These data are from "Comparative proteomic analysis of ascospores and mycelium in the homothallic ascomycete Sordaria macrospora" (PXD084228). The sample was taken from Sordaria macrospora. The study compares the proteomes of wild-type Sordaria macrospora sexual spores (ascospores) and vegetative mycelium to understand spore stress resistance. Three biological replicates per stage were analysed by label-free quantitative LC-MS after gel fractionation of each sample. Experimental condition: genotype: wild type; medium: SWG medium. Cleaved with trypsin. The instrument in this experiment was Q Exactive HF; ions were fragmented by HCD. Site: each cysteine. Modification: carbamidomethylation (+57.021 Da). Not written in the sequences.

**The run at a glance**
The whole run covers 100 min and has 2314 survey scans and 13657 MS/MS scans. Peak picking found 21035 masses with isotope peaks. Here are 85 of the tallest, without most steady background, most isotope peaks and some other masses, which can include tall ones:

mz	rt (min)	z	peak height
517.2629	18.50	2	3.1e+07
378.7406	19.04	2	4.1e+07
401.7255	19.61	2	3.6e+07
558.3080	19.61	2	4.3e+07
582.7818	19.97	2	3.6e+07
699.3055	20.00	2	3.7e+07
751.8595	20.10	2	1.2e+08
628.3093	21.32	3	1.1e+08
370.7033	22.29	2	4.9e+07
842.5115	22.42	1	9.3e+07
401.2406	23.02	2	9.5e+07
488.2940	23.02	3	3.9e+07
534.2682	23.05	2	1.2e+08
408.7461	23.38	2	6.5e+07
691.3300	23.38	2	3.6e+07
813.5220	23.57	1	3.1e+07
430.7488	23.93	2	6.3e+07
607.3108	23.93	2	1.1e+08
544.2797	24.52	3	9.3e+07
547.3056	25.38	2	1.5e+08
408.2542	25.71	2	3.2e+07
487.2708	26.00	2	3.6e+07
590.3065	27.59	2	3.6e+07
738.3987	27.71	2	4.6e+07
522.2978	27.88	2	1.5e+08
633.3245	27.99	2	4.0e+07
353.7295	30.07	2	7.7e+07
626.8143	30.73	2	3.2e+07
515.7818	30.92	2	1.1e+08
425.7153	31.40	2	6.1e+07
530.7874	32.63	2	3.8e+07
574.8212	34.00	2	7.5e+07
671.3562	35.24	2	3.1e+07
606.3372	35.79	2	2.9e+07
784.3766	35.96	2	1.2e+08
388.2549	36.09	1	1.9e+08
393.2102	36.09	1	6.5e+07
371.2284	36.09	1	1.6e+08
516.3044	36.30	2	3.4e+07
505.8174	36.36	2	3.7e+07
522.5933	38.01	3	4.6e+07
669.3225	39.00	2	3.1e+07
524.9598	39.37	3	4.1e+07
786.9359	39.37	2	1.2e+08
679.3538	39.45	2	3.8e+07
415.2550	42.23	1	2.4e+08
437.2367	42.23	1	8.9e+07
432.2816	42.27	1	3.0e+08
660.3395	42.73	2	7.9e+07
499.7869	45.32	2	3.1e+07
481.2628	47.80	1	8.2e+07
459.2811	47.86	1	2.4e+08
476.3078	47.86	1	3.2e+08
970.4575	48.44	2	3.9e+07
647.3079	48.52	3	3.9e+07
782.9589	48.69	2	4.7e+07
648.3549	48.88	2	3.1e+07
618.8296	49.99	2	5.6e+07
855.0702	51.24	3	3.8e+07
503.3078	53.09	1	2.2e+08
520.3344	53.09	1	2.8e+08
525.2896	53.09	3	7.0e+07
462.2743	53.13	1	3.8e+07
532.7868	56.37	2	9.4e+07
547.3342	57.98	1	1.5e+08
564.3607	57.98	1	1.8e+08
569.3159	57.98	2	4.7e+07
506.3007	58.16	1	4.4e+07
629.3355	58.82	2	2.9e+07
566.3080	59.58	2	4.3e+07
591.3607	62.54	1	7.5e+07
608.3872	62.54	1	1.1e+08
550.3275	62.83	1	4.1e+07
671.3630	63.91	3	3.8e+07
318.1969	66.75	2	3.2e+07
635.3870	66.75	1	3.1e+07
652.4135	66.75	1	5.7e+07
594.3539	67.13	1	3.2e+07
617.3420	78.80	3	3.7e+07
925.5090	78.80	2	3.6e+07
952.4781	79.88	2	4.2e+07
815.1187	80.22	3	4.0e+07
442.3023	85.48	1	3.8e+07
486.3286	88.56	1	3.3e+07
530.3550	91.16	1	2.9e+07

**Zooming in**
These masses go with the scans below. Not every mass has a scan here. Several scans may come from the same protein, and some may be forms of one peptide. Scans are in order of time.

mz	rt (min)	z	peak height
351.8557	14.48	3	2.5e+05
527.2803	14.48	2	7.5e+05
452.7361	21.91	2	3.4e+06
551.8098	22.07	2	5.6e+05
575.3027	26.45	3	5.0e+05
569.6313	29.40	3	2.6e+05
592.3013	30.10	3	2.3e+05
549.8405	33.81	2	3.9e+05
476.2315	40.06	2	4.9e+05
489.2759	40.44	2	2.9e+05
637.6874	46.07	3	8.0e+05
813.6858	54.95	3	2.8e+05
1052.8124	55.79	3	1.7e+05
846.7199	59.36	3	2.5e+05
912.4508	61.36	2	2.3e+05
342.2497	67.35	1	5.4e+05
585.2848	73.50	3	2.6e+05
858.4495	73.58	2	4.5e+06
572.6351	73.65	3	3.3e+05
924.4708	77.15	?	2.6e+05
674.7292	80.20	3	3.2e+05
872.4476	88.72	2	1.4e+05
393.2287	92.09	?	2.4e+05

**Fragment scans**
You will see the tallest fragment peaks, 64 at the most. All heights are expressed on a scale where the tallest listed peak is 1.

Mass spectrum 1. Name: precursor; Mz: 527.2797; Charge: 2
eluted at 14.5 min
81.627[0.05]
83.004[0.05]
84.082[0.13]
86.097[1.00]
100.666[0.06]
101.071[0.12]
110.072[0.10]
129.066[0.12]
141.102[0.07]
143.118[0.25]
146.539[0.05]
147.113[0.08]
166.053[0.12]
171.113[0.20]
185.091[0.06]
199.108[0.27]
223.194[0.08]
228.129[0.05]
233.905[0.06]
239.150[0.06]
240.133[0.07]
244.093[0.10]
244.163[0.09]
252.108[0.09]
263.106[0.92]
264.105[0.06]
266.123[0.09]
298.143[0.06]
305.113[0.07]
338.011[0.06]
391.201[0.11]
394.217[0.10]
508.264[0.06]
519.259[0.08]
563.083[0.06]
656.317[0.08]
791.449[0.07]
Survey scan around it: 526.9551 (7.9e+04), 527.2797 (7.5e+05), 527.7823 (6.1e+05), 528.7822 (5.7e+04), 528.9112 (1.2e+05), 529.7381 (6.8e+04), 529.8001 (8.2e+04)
Sequences that fit:
* IGINHQKPM(+15.99) (prob. 99%)
From: Tubulin alpha chain (SMACR_04628, A0A8S9A4Y9)
Annotated peaks:
immonium K-NH3	84.082
immonium L/I	86.097
immonium Q	101.071
immonium H	110.072
a2	143.118
y1	166.053
b2	171.113
y2-CH4SO	199.108
int NH	252.108
y2	263.106
int HQ	266.123
y3	391.201
int HQK	394.217
int NHQK	508.264
y4	519.259
y5	656.317
b7	791.449

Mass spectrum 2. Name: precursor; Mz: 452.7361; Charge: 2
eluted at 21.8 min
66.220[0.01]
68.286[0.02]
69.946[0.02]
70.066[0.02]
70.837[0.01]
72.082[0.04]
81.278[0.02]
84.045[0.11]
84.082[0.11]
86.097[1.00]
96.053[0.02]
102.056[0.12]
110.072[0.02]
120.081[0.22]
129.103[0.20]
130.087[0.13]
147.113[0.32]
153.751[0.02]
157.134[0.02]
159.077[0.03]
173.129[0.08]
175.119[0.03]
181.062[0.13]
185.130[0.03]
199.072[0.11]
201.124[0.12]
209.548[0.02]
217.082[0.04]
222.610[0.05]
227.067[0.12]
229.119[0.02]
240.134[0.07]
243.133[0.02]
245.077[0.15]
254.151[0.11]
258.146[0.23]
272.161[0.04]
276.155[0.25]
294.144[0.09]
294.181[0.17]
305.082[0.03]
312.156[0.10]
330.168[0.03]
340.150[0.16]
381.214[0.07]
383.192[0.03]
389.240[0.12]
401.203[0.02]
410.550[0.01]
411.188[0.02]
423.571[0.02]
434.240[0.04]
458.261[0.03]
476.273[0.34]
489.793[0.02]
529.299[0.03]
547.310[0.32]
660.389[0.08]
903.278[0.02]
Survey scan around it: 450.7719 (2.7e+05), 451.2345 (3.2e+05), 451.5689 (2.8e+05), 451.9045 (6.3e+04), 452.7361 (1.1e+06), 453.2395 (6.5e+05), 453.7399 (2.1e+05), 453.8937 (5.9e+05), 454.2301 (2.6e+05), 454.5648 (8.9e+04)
Sequences that fit:
* EDLASLEK (prob. 99%)
From: Tubulin alpha chain (SMACR_04628, A0A8S9A4Y9)
Annotated peaks:
immonium E-H2O	84.045
immonium K-NH3	84.082
immonium L/I	86.097
a1	102.056
y1-H2O	129.103
y1-NH3	130.087
y1	147.113
int LA-CO	157.134
int AS	159.077
int SL-CO	173.129
int LA	185.130
int SL	201.124
a2	217.082
b2-H2O	227.067
int DL	229.119
int LE	243.133
b2	245.077
int LAS-H2O	254.151
y2-H2O	258.146
int LAS	272.161
y2	276.155
a3	330.168
b3-H2O	340.150
y3	389.240
int ASLE	401.203
b4-H2O	411.188
y4-H2O	458.261
y4	476.273
y5-H2O	529.299
y5	547.310
y6	660.389

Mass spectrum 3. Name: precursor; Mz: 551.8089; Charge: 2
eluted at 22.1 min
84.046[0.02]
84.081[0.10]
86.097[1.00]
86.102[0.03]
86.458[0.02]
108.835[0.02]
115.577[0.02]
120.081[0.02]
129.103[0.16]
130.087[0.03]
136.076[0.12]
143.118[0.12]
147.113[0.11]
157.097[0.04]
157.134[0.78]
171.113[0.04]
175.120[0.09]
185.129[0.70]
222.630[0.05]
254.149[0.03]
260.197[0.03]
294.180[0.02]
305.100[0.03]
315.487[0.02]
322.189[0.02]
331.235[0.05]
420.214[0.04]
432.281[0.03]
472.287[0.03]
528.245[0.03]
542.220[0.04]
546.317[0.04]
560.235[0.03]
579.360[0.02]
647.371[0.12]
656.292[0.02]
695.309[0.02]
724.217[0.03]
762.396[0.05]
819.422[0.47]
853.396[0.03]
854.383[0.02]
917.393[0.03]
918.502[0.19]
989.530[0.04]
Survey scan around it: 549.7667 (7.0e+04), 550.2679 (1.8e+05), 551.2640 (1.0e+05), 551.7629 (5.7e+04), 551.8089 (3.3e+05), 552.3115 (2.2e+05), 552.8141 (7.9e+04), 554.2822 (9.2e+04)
Sequences that fit:
* LAVGDTNTALK (prob. 99%)
From: vesicle-fusing ATPase (SMACR_07470, A0A8S8ZIG2)
Annotated peaks:
immonium K-NH3	84.081
immonium L/I	86.097
y1-H2O	129.103
y1-NH3	130.087
int AV-CO	143.118
y1	147.113
int VG	157.097
a2	157.134
int AV	171.113
b2	185.129
y2	260.197
y3	331.235
y4	432.281
y5	546.317
y6	647.371
y7	762.396
y8	819.422
y9	918.502
y10	989.530

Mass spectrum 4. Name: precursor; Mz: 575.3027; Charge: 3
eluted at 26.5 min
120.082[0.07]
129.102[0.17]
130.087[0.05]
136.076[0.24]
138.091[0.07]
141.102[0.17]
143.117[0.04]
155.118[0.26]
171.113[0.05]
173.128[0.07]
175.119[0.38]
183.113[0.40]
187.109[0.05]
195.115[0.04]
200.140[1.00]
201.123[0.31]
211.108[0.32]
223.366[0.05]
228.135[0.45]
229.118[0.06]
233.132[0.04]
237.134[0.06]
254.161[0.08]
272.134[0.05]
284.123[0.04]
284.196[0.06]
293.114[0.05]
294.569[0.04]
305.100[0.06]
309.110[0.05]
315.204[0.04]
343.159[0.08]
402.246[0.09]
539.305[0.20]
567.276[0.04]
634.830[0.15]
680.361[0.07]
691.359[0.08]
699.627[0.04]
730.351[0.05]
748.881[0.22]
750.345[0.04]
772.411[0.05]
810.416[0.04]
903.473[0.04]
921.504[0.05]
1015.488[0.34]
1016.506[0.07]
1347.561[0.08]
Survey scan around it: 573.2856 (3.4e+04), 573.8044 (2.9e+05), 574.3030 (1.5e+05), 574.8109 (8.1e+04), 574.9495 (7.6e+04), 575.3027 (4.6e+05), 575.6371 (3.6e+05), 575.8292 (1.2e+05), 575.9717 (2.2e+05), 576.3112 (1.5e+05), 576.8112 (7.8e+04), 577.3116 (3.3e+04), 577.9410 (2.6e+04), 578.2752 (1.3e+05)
Sequences that fit:
* NLDIPRPSYEHLNR (prob. 99%)
From: Tubulin alpha chain (SMACR_04628, A0A8S9A4Y9)
Annotated peaks:
immonium Y	136.076
y1	175.119
a2	200.140
int LD-CO	201.123
b2-NH3	211.108
b2	228.135
int LD	229.118
int PR	254.161
y2-NH3	272.134
int YE	293.114
b3	343.159
y3	402.246
y4	539.305
y10++	634.830
y11++	691.359
int PRPSYE	730.351
y12++	748.881
y8	1015.488

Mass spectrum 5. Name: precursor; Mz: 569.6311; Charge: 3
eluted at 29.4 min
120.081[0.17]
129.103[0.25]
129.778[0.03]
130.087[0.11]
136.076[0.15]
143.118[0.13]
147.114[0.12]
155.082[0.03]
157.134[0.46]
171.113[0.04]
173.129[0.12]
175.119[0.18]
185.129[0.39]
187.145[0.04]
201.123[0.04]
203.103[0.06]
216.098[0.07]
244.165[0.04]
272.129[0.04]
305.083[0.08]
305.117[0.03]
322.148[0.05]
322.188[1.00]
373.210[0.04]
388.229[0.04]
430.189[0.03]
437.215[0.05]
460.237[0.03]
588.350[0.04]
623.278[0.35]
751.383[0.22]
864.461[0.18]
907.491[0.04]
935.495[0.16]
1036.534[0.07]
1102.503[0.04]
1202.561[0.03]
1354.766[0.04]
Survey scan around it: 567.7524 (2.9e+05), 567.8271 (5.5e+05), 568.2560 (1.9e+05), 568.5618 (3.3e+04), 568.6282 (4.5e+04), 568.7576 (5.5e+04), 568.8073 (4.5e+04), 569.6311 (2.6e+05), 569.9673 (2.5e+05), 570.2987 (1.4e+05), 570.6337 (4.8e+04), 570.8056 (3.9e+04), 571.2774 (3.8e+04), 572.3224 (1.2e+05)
Relative to scan 3, the neutral mass is about 604.27 Da heavier. Shared peaks include scan 3's b2. Shifted by that mass: scan 3's y1 to 751.383 (y6 here), y2 to 864.461 (y7 here), y3 to 935.495 (y8 here), y4 to 1036.534 (y9 here).
Sequences that fit:
* LAVGDTNTALKGEDFR (prob. 99%)
From: vesicle-fusing ATPase (SMACR_07470, A0A8S8ZIG2)
Annotated peaks:
immonium F	120.081
int AV-CO	143.118
a2	157.134
int AV	171.113
y1	175.119
b2	185.129
int TN	216.098
y2	322.188
y3	437.215
y5	623.278
y6	751.383
y7	864.461
y8	935.495
y9	1036.534

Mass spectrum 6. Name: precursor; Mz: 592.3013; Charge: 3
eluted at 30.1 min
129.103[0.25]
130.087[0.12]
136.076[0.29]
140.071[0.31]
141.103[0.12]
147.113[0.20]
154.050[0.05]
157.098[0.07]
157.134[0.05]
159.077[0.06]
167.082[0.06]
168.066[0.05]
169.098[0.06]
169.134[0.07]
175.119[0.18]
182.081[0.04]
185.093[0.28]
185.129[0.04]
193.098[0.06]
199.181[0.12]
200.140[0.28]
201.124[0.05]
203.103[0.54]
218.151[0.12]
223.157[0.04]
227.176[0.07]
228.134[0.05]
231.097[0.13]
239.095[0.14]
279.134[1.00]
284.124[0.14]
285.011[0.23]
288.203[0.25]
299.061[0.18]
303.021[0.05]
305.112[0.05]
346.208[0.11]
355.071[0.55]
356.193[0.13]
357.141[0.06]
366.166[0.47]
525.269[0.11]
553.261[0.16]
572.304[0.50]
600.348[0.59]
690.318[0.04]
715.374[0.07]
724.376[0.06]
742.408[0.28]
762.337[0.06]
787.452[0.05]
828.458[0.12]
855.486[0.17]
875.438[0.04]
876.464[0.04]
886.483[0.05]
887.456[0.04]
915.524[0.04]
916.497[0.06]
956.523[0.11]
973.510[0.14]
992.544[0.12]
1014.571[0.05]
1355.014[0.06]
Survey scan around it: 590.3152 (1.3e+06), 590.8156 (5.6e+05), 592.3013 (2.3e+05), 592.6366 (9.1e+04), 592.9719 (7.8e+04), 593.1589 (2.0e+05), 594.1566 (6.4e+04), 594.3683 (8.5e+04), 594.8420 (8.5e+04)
Sequences that fit: unidentified

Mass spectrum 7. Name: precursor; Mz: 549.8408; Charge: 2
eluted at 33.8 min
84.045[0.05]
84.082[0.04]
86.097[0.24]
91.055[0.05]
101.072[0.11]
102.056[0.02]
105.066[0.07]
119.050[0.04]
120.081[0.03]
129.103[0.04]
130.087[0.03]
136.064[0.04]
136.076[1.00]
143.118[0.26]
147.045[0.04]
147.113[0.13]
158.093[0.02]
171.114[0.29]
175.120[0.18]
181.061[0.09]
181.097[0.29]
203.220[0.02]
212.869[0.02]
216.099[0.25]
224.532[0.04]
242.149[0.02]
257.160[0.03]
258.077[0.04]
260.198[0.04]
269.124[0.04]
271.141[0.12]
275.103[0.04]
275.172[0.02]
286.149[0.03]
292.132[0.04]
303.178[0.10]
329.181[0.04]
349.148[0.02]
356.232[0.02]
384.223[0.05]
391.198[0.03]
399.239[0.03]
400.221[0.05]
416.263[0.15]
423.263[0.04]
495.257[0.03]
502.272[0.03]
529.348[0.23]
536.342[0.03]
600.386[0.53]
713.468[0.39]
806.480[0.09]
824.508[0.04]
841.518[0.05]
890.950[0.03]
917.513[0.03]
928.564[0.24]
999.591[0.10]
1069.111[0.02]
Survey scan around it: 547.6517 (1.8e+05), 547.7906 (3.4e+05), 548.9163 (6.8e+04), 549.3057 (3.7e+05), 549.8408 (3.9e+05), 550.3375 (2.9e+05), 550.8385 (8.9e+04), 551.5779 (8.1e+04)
Sequences that fit:
* VASQLALLQR (prob. 90%)
From: Aspartate aminotransferase (SMACR_01203, A0A8S8ZXZ0)
Annotated peaks:
immonium Q-NH3	84.045
immonium L/I	86.097
immonium Q	101.072
a2	143.118
y1-NH3	158.093
b2	171.114
y1	175.120
int SQ	216.099
int QL	242.149
y2-NH3	286.149
y2	303.178
int SQL	329.181
y3-NH3	399.239
int ASQL	400.221
y3	416.263
y4	529.348
y5	600.386
y6	713.468
y7-NH3	824.508
y7	841.518
y8	928.564
y9	999.591

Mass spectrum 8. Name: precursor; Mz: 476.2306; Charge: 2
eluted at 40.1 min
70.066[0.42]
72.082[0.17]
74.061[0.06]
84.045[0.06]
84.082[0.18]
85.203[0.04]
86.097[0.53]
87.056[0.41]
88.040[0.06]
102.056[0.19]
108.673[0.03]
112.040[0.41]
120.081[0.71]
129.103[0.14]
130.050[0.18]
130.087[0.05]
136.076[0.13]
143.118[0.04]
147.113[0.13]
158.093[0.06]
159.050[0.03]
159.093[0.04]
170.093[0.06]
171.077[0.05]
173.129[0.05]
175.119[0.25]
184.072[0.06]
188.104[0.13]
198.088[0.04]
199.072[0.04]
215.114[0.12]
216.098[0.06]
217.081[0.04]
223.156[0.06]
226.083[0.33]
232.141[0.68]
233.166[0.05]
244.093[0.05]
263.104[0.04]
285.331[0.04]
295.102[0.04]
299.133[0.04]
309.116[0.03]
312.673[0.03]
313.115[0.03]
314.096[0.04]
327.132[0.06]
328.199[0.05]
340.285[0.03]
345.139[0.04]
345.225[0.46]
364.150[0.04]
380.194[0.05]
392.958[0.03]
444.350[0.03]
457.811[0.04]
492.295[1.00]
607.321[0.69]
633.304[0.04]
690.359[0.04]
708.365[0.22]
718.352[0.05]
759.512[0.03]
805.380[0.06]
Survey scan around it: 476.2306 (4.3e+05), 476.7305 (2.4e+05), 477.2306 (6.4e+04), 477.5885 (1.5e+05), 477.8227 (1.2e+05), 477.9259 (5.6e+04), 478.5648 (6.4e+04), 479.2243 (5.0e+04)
Sequences that fit:
* (+42.01)-SNTDFLGR (prob. 99%)
From: vesicle-fusing ATPase (SMACR_07470, A0A8S8ZIG2)
Annotated peaks:
immonium T	74.061
immonium L/I	86.097
immonium N	87.056
immonium D	88.040
a1	102.056
immonium F	120.081
b1	130.050
y1-NH3	158.093
y1	175.119
int TD-H2O	199.072
y2-NH3	215.114
a2	216.098
int TD	217.081
b2-H2O	226.083
y2	232.141
b2	244.093
int DF	263.104
b3-H2O	327.132
y3-NH3	328.199
b3	345.139
y3	345.225
int TDF	364.150
y4	492.295
y5	607.321
y6-H2O	690.359
y6	708.365
y7-NH3	805.380

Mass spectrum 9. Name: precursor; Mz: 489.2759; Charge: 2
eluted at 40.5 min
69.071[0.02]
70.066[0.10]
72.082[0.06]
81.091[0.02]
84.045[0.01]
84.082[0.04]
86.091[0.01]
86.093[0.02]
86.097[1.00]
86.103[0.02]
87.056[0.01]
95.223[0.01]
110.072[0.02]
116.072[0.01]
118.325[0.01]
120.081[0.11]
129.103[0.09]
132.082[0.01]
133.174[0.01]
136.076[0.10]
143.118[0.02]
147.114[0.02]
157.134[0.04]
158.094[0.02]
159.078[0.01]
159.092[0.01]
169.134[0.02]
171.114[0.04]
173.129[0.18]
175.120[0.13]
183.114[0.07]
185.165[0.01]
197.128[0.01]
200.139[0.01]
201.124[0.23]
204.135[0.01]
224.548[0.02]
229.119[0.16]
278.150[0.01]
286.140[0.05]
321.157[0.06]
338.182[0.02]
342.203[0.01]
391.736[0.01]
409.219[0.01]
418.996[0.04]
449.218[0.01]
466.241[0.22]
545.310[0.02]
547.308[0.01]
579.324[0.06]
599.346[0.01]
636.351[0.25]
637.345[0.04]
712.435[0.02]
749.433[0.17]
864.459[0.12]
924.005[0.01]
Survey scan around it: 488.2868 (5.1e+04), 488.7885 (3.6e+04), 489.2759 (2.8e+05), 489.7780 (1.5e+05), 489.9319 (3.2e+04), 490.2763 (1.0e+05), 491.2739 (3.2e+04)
Sequences that fit:
* IDLGIGAYR (prob. 99%)
From: Aspartate aminotransferase (SMACR_01203, A0A8S8ZXZ0)
Annotated peaks:
immonium L/I	86.097
immonium Y	136.076
int LG-CO	143.118
y1-NH3	158.094
int LG	171.114
y1	175.120
a2	201.124
b2	229.119
int DLG	286.140
y2-NH3	321.157
y2	338.182
b3	342.203
y3	409.219
y4-NH3	449.218
y4	466.241
y5	579.324
y6	636.351
y7	749.433
y8	864.459

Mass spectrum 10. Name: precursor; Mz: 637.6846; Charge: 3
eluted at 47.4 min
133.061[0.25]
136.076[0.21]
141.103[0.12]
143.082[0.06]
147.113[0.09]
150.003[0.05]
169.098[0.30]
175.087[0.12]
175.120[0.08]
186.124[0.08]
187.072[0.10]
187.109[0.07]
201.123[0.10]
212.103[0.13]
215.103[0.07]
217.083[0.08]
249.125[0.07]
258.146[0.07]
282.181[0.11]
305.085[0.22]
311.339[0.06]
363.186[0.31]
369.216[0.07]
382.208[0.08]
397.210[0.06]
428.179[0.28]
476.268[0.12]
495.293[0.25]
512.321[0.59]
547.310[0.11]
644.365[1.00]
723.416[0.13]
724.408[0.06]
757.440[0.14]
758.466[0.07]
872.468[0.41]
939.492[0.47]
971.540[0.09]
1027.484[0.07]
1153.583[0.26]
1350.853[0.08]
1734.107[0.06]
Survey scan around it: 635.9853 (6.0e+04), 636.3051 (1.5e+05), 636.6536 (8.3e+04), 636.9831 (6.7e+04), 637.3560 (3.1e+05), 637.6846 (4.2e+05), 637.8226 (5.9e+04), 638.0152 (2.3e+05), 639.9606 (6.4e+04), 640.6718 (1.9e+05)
Sequences that fit: no peptide assigned

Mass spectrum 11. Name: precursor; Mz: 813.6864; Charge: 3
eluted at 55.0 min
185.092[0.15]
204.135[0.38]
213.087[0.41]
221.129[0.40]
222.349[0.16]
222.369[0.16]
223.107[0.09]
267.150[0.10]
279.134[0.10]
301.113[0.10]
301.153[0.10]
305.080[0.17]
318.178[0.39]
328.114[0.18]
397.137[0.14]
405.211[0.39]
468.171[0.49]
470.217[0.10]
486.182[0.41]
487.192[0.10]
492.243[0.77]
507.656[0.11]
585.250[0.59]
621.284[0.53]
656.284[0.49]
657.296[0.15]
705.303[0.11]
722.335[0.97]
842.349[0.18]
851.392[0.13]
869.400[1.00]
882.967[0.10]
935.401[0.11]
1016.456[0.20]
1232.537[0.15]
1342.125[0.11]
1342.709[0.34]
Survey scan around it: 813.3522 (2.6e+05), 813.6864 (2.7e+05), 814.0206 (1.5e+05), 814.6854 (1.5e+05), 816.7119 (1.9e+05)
Sequences that fit:
* DPDSAVAGEGGSYDTFFTESSNGK isolated at M+1 (prob. 99%)
From: Tubulin alpha chain (SMACR_04628, A0A8S9A4Y9)
Annotated peaks:
a2	185.092
y2	204.135
b2	213.087
int GEGG	301.113
y3-NH3	301.153
y3	318.178
b3	328.114
b4-H2O	397.137
y4	405.211
b5-H2O	468.171
b5	486.182
y5	492.243
b6	585.250
y6	621.284
b7	656.284
y7-NH3	705.303
y7	722.335
b9	842.349
y8-H2O	851.392
y8	869.400
y9	1016.456
y11	1232.537

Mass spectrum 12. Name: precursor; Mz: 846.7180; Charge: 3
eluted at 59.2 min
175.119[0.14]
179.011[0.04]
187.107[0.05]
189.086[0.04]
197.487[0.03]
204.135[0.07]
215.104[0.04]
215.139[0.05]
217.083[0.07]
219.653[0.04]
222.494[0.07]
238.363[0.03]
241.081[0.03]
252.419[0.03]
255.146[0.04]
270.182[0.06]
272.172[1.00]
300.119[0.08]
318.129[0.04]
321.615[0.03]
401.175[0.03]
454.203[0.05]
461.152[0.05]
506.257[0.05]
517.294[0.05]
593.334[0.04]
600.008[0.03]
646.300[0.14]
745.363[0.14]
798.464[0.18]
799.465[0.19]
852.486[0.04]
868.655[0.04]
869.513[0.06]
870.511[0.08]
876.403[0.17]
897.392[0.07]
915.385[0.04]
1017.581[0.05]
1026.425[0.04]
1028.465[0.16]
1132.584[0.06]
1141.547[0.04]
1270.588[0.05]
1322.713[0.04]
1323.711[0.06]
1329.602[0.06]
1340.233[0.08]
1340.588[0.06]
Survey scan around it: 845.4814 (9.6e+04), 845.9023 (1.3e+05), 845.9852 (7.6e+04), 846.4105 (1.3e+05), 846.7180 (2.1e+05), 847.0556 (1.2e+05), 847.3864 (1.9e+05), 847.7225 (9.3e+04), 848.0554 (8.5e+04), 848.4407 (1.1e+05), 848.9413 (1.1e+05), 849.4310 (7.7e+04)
Sequences that fit:
* TSELTLQCFEPNNQMVVCDPR (prob. 90%)
From: Tubulin alpha chain (SMACR_04628, A0A8S9A4Y9)
Annotated peaks:
y1	175.119
b2	189.086
int LT	215.139
int SE	217.083
y2-NH3	255.146
y2	272.172
b3-H2O	300.119
b3	318.129
int PNNQ	454.203
y5	646.300
y6	745.363
y7	876.403
y11	1329.602

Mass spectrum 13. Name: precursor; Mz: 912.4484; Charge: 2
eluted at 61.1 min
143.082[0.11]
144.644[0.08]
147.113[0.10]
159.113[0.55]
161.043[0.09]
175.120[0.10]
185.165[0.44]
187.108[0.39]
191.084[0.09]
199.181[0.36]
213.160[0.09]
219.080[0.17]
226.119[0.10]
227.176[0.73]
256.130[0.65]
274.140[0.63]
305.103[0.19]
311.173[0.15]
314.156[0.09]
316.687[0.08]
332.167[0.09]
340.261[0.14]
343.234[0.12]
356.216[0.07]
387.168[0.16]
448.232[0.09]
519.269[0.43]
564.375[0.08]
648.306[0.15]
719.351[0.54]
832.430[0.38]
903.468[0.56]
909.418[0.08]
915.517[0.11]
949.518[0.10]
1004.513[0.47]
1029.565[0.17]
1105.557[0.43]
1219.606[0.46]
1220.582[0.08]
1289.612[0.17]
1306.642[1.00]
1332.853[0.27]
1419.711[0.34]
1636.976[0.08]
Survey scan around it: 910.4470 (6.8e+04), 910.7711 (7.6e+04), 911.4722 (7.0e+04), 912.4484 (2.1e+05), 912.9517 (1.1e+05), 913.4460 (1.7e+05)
Sequences that fit:
* SVSMLSNTTAIAEAWSR (prob. 90%)
From: Tubulin alpha chain (SMACR_04628, A0A8S9A4Y9)
Annotated peaks:
a2	159.113
y1	175.120
b2	187.108
int SM-CO	191.084
int SM	219.080
b3-H2O	256.130
b3	274.140
int SML-H2O	314.156
int SML	332.167
b4-H2O	387.168
y3	448.232
y4	519.269
y5	648.306
b7	719.351
y7	832.430
y8	903.468
y9	1004.513
b11	1105.557
y11	1219.606
y12-NH3	1289.612
y12	1306.642
y13	1419.711

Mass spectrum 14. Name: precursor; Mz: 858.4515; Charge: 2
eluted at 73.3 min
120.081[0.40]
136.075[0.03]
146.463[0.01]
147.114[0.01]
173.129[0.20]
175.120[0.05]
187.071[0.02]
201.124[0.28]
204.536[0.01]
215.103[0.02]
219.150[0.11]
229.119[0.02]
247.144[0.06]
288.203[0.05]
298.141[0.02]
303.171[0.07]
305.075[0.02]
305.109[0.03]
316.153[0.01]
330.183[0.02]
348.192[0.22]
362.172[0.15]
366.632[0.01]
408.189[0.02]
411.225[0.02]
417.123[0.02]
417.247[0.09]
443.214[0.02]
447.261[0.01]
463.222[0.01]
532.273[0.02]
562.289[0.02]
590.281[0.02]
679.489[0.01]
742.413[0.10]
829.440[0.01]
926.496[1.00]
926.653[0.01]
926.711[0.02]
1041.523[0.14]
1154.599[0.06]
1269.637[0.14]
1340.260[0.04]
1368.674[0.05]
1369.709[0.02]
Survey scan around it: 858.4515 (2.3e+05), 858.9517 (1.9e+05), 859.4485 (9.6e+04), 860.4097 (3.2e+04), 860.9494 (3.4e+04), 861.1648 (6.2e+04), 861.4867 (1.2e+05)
Sequences that fit:
* SLFVDLDPSPIDEIR (prob. 99%)
From: Tubulin alpha chain (SMACR_04628, A0A8S9A4Y9)
Annotated peaks:
immonium F	120.081
a2	173.129
y1	175.120
b2	201.124
int VD	215.103
int FV-CO	219.150
int DL	229.119
int FV	247.144
y2	288.203
b3-H2O	330.183
b3	348.192
int FVD	362.172
y3	417.247
int VDLD	443.214
b4	447.261
y4	532.273
b5	562.289
y6	742.413
y7	829.440
y8	926.496
y9	1041.523
y10	1154.599
y11	1269.637

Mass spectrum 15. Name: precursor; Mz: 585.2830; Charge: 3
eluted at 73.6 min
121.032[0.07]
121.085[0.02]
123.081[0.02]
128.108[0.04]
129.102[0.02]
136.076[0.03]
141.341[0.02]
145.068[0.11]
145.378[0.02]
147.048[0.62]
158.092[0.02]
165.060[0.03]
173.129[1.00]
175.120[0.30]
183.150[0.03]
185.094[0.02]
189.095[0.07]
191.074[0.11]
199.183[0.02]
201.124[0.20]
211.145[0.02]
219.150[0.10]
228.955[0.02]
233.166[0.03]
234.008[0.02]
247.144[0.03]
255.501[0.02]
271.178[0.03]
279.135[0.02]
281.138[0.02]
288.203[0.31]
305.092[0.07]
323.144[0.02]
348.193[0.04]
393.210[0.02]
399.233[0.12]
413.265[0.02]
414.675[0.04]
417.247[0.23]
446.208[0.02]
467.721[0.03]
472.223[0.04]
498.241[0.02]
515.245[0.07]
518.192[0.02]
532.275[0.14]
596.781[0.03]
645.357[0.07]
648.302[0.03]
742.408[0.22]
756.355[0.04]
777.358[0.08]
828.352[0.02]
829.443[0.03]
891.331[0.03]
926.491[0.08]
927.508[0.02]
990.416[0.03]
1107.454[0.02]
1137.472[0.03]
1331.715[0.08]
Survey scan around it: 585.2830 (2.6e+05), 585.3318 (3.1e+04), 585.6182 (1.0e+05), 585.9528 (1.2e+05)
Against scan 14, the neutral mass is about 37.94 Da heavier. Recurring here: that scan's b3, y1, y2, y3, y4, y6, y7 and y8.
Sequences that fit:
* SLFVDLDPSPIDEIR with a calcium ion in place of two protons (+37.947 Da); the site is not settled (prob. 90%)
From: Tubulin alpha chain (SMACR_04628, A0A8S9A4Y9)
Annotated peaks:
y1-NH3	158.092
a2	173.129
y1	175.120
int PI-CO	183.150
int PS	185.094
b2	201.124
int PI	211.145
int FV-CO	219.150
int FV	247.144
y2-NH3	271.178
y2	288.203
b3	348.193
y3-H2O	399.233
y3	417.247
y4-NH3	515.245
y4	532.275
y10++	596.781
y5	645.357
y6	742.408
y13++	777.358
b7	828.352
y7	829.443
y8	926.491

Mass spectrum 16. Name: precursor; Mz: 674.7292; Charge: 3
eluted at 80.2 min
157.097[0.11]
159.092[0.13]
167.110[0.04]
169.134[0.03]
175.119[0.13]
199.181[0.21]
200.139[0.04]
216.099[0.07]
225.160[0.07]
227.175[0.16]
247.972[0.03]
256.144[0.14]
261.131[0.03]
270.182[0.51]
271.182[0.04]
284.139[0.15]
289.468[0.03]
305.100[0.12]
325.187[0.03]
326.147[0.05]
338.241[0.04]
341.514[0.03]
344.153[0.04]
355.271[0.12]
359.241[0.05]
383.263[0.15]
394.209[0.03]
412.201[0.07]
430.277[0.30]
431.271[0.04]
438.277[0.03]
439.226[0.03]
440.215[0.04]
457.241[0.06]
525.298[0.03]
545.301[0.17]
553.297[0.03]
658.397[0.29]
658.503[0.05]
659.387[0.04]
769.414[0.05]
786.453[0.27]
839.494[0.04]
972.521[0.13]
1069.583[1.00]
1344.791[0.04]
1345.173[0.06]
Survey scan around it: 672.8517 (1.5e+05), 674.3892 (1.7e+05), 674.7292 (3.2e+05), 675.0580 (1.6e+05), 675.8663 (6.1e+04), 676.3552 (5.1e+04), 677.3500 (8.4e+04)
Sequences that fit:
* GVLILGATNIPWQLDAAIR isolated at M+1 (prob. 99%)
From: vesicle-fusing ATPase (SMACR_07470, A0A8S8ZIG2)
Annotated peaks:
b2	157.097
immonium W	159.092
y1	175.119
int LI-CO	199.181
int TN	216.099
int LI	227.175
int PW-CO	256.144
b3	270.182
y2-NH3	271.182
int PW	284.139
int NIP	325.187
a4	355.271
y3	359.241
b4	383.263
int PWQ	412.201
y4	430.277
y5	545.301
y6	658.397
y7-NH3	769.414
y7	786.453
b9	839.494
y8	972.521
y9	1069.583

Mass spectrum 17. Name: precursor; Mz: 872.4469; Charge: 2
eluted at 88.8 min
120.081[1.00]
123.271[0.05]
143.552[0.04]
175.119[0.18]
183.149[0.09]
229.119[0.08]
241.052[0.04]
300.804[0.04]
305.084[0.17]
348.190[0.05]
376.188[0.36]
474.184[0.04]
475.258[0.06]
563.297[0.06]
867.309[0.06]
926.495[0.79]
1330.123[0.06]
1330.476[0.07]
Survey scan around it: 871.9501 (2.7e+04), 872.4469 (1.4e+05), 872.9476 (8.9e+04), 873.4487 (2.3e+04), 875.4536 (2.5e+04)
Sequences that fit:
* (+27.99)-SLFVDLDPSPIDEIR (prob. 35%)
From: Tubulin alpha chain (SMACR_04628, A0A8S9A4Y9), if the peptide is right
Annotated peaks:
immonium F	120.081
y1	175.119
b2	229.119
a3	348.190
b3	376.188
b4	475.258
y8	926.495

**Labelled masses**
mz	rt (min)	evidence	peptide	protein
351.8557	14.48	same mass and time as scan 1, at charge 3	IGINHQKPM(+15.99)	Tubulin alpha chain (A0A8S9A4Y9)
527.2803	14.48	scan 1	IGINHQKPM(+15.99)	Tubulin alpha chain (A0A8S9A4Y9)
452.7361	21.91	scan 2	EDLASLEK	Tubulin alpha chain (A0A8S9A4Y9)
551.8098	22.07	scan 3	LAVGDTNTALK	vesicle-fusing ATPase (A0A8S8ZIG2)
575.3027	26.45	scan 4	NLDIPRPSYEHLNR	Tubulin alpha chain (A0A8S9A4Y9)
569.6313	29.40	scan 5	LAVGDTNTALKGEDFR	vesicle-fusing ATPase (A0A8S8ZIG2)
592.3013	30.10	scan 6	unassigned	-
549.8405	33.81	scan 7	VASQLALLQR	Aspartate aminotransferase (A0A8S8ZXZ0)
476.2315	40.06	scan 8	(+42.01)-SNTDFLGR	vesicle-fusing ATPase (A0A8S8ZIG2)
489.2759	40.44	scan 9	IDLGIGAYR	Aspartate aminotransferase (A0A8S8ZXZ0)
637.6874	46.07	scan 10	unassigned	-
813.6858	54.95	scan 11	DPDSAVAGEGGSYDTFFTESSNGK isolated at M+1	Tubulin alpha chain (A0A8S9A4Y9)
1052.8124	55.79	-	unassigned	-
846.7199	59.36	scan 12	TSELTLQCFEPNNQMVVCDPR	Tubulin alpha chain (A0A8S9A4Y9)
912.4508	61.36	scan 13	SVSMLSNTTAIAEAWSR	Tubulin alpha chain (A0A8S9A4Y9)
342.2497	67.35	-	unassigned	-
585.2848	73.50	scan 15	SLFVDLDPSPIDEIR with a calcium ion in place of two protons (+37.947 Da); the site is not settled	Tubulin alpha chain (A0A8S9A4Y9)
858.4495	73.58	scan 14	SLFVDLDPSPIDEIR	Tubulin alpha chain (A0A8S9A4Y9)
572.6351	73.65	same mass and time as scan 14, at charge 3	SLFVDLDPSPIDEIR	Tubulin alpha chain (A0A8S9A4Y9)
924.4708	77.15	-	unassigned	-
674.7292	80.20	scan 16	GVLILGATNIPWQLDAAIR isolated at M+1	vesicle-fusing ATPase (A0A8S8ZIG2)
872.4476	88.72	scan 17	(+27.99)-SLFVDLDPSPIDEIR (only a guess)	Tubulin alpha chain (A0A8S9A4Y9), if the peptide is right
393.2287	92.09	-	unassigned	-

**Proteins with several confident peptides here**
- Scans 1, 2, 4, 11, 12, 13, 14 and 15: 7 peptides of Tubulin alpha chain (SMACR_04628, A0A8S9A4Y9). These scans cover residues 38-61, 66-80, 217-230, 289-309, 354-362, 380-396 and 429-436 of its 454 residues. Scan 17 may belong here too.
- Scans 3, 5, 8 and 16: 4 peptides of vesicle-fusing ATPase (SMACR_07470, A0A8S8ZIG2). These scans cover residues 2-9, 275-293 and 316-331 of its 441 residues.
- Scans 7 and 9: 2 peptides of Aspartate aminotransferase (SMACR_01203, A0A8S8ZXZ0). These scans cover residues 97-105 and 352-361 of its 483 residues.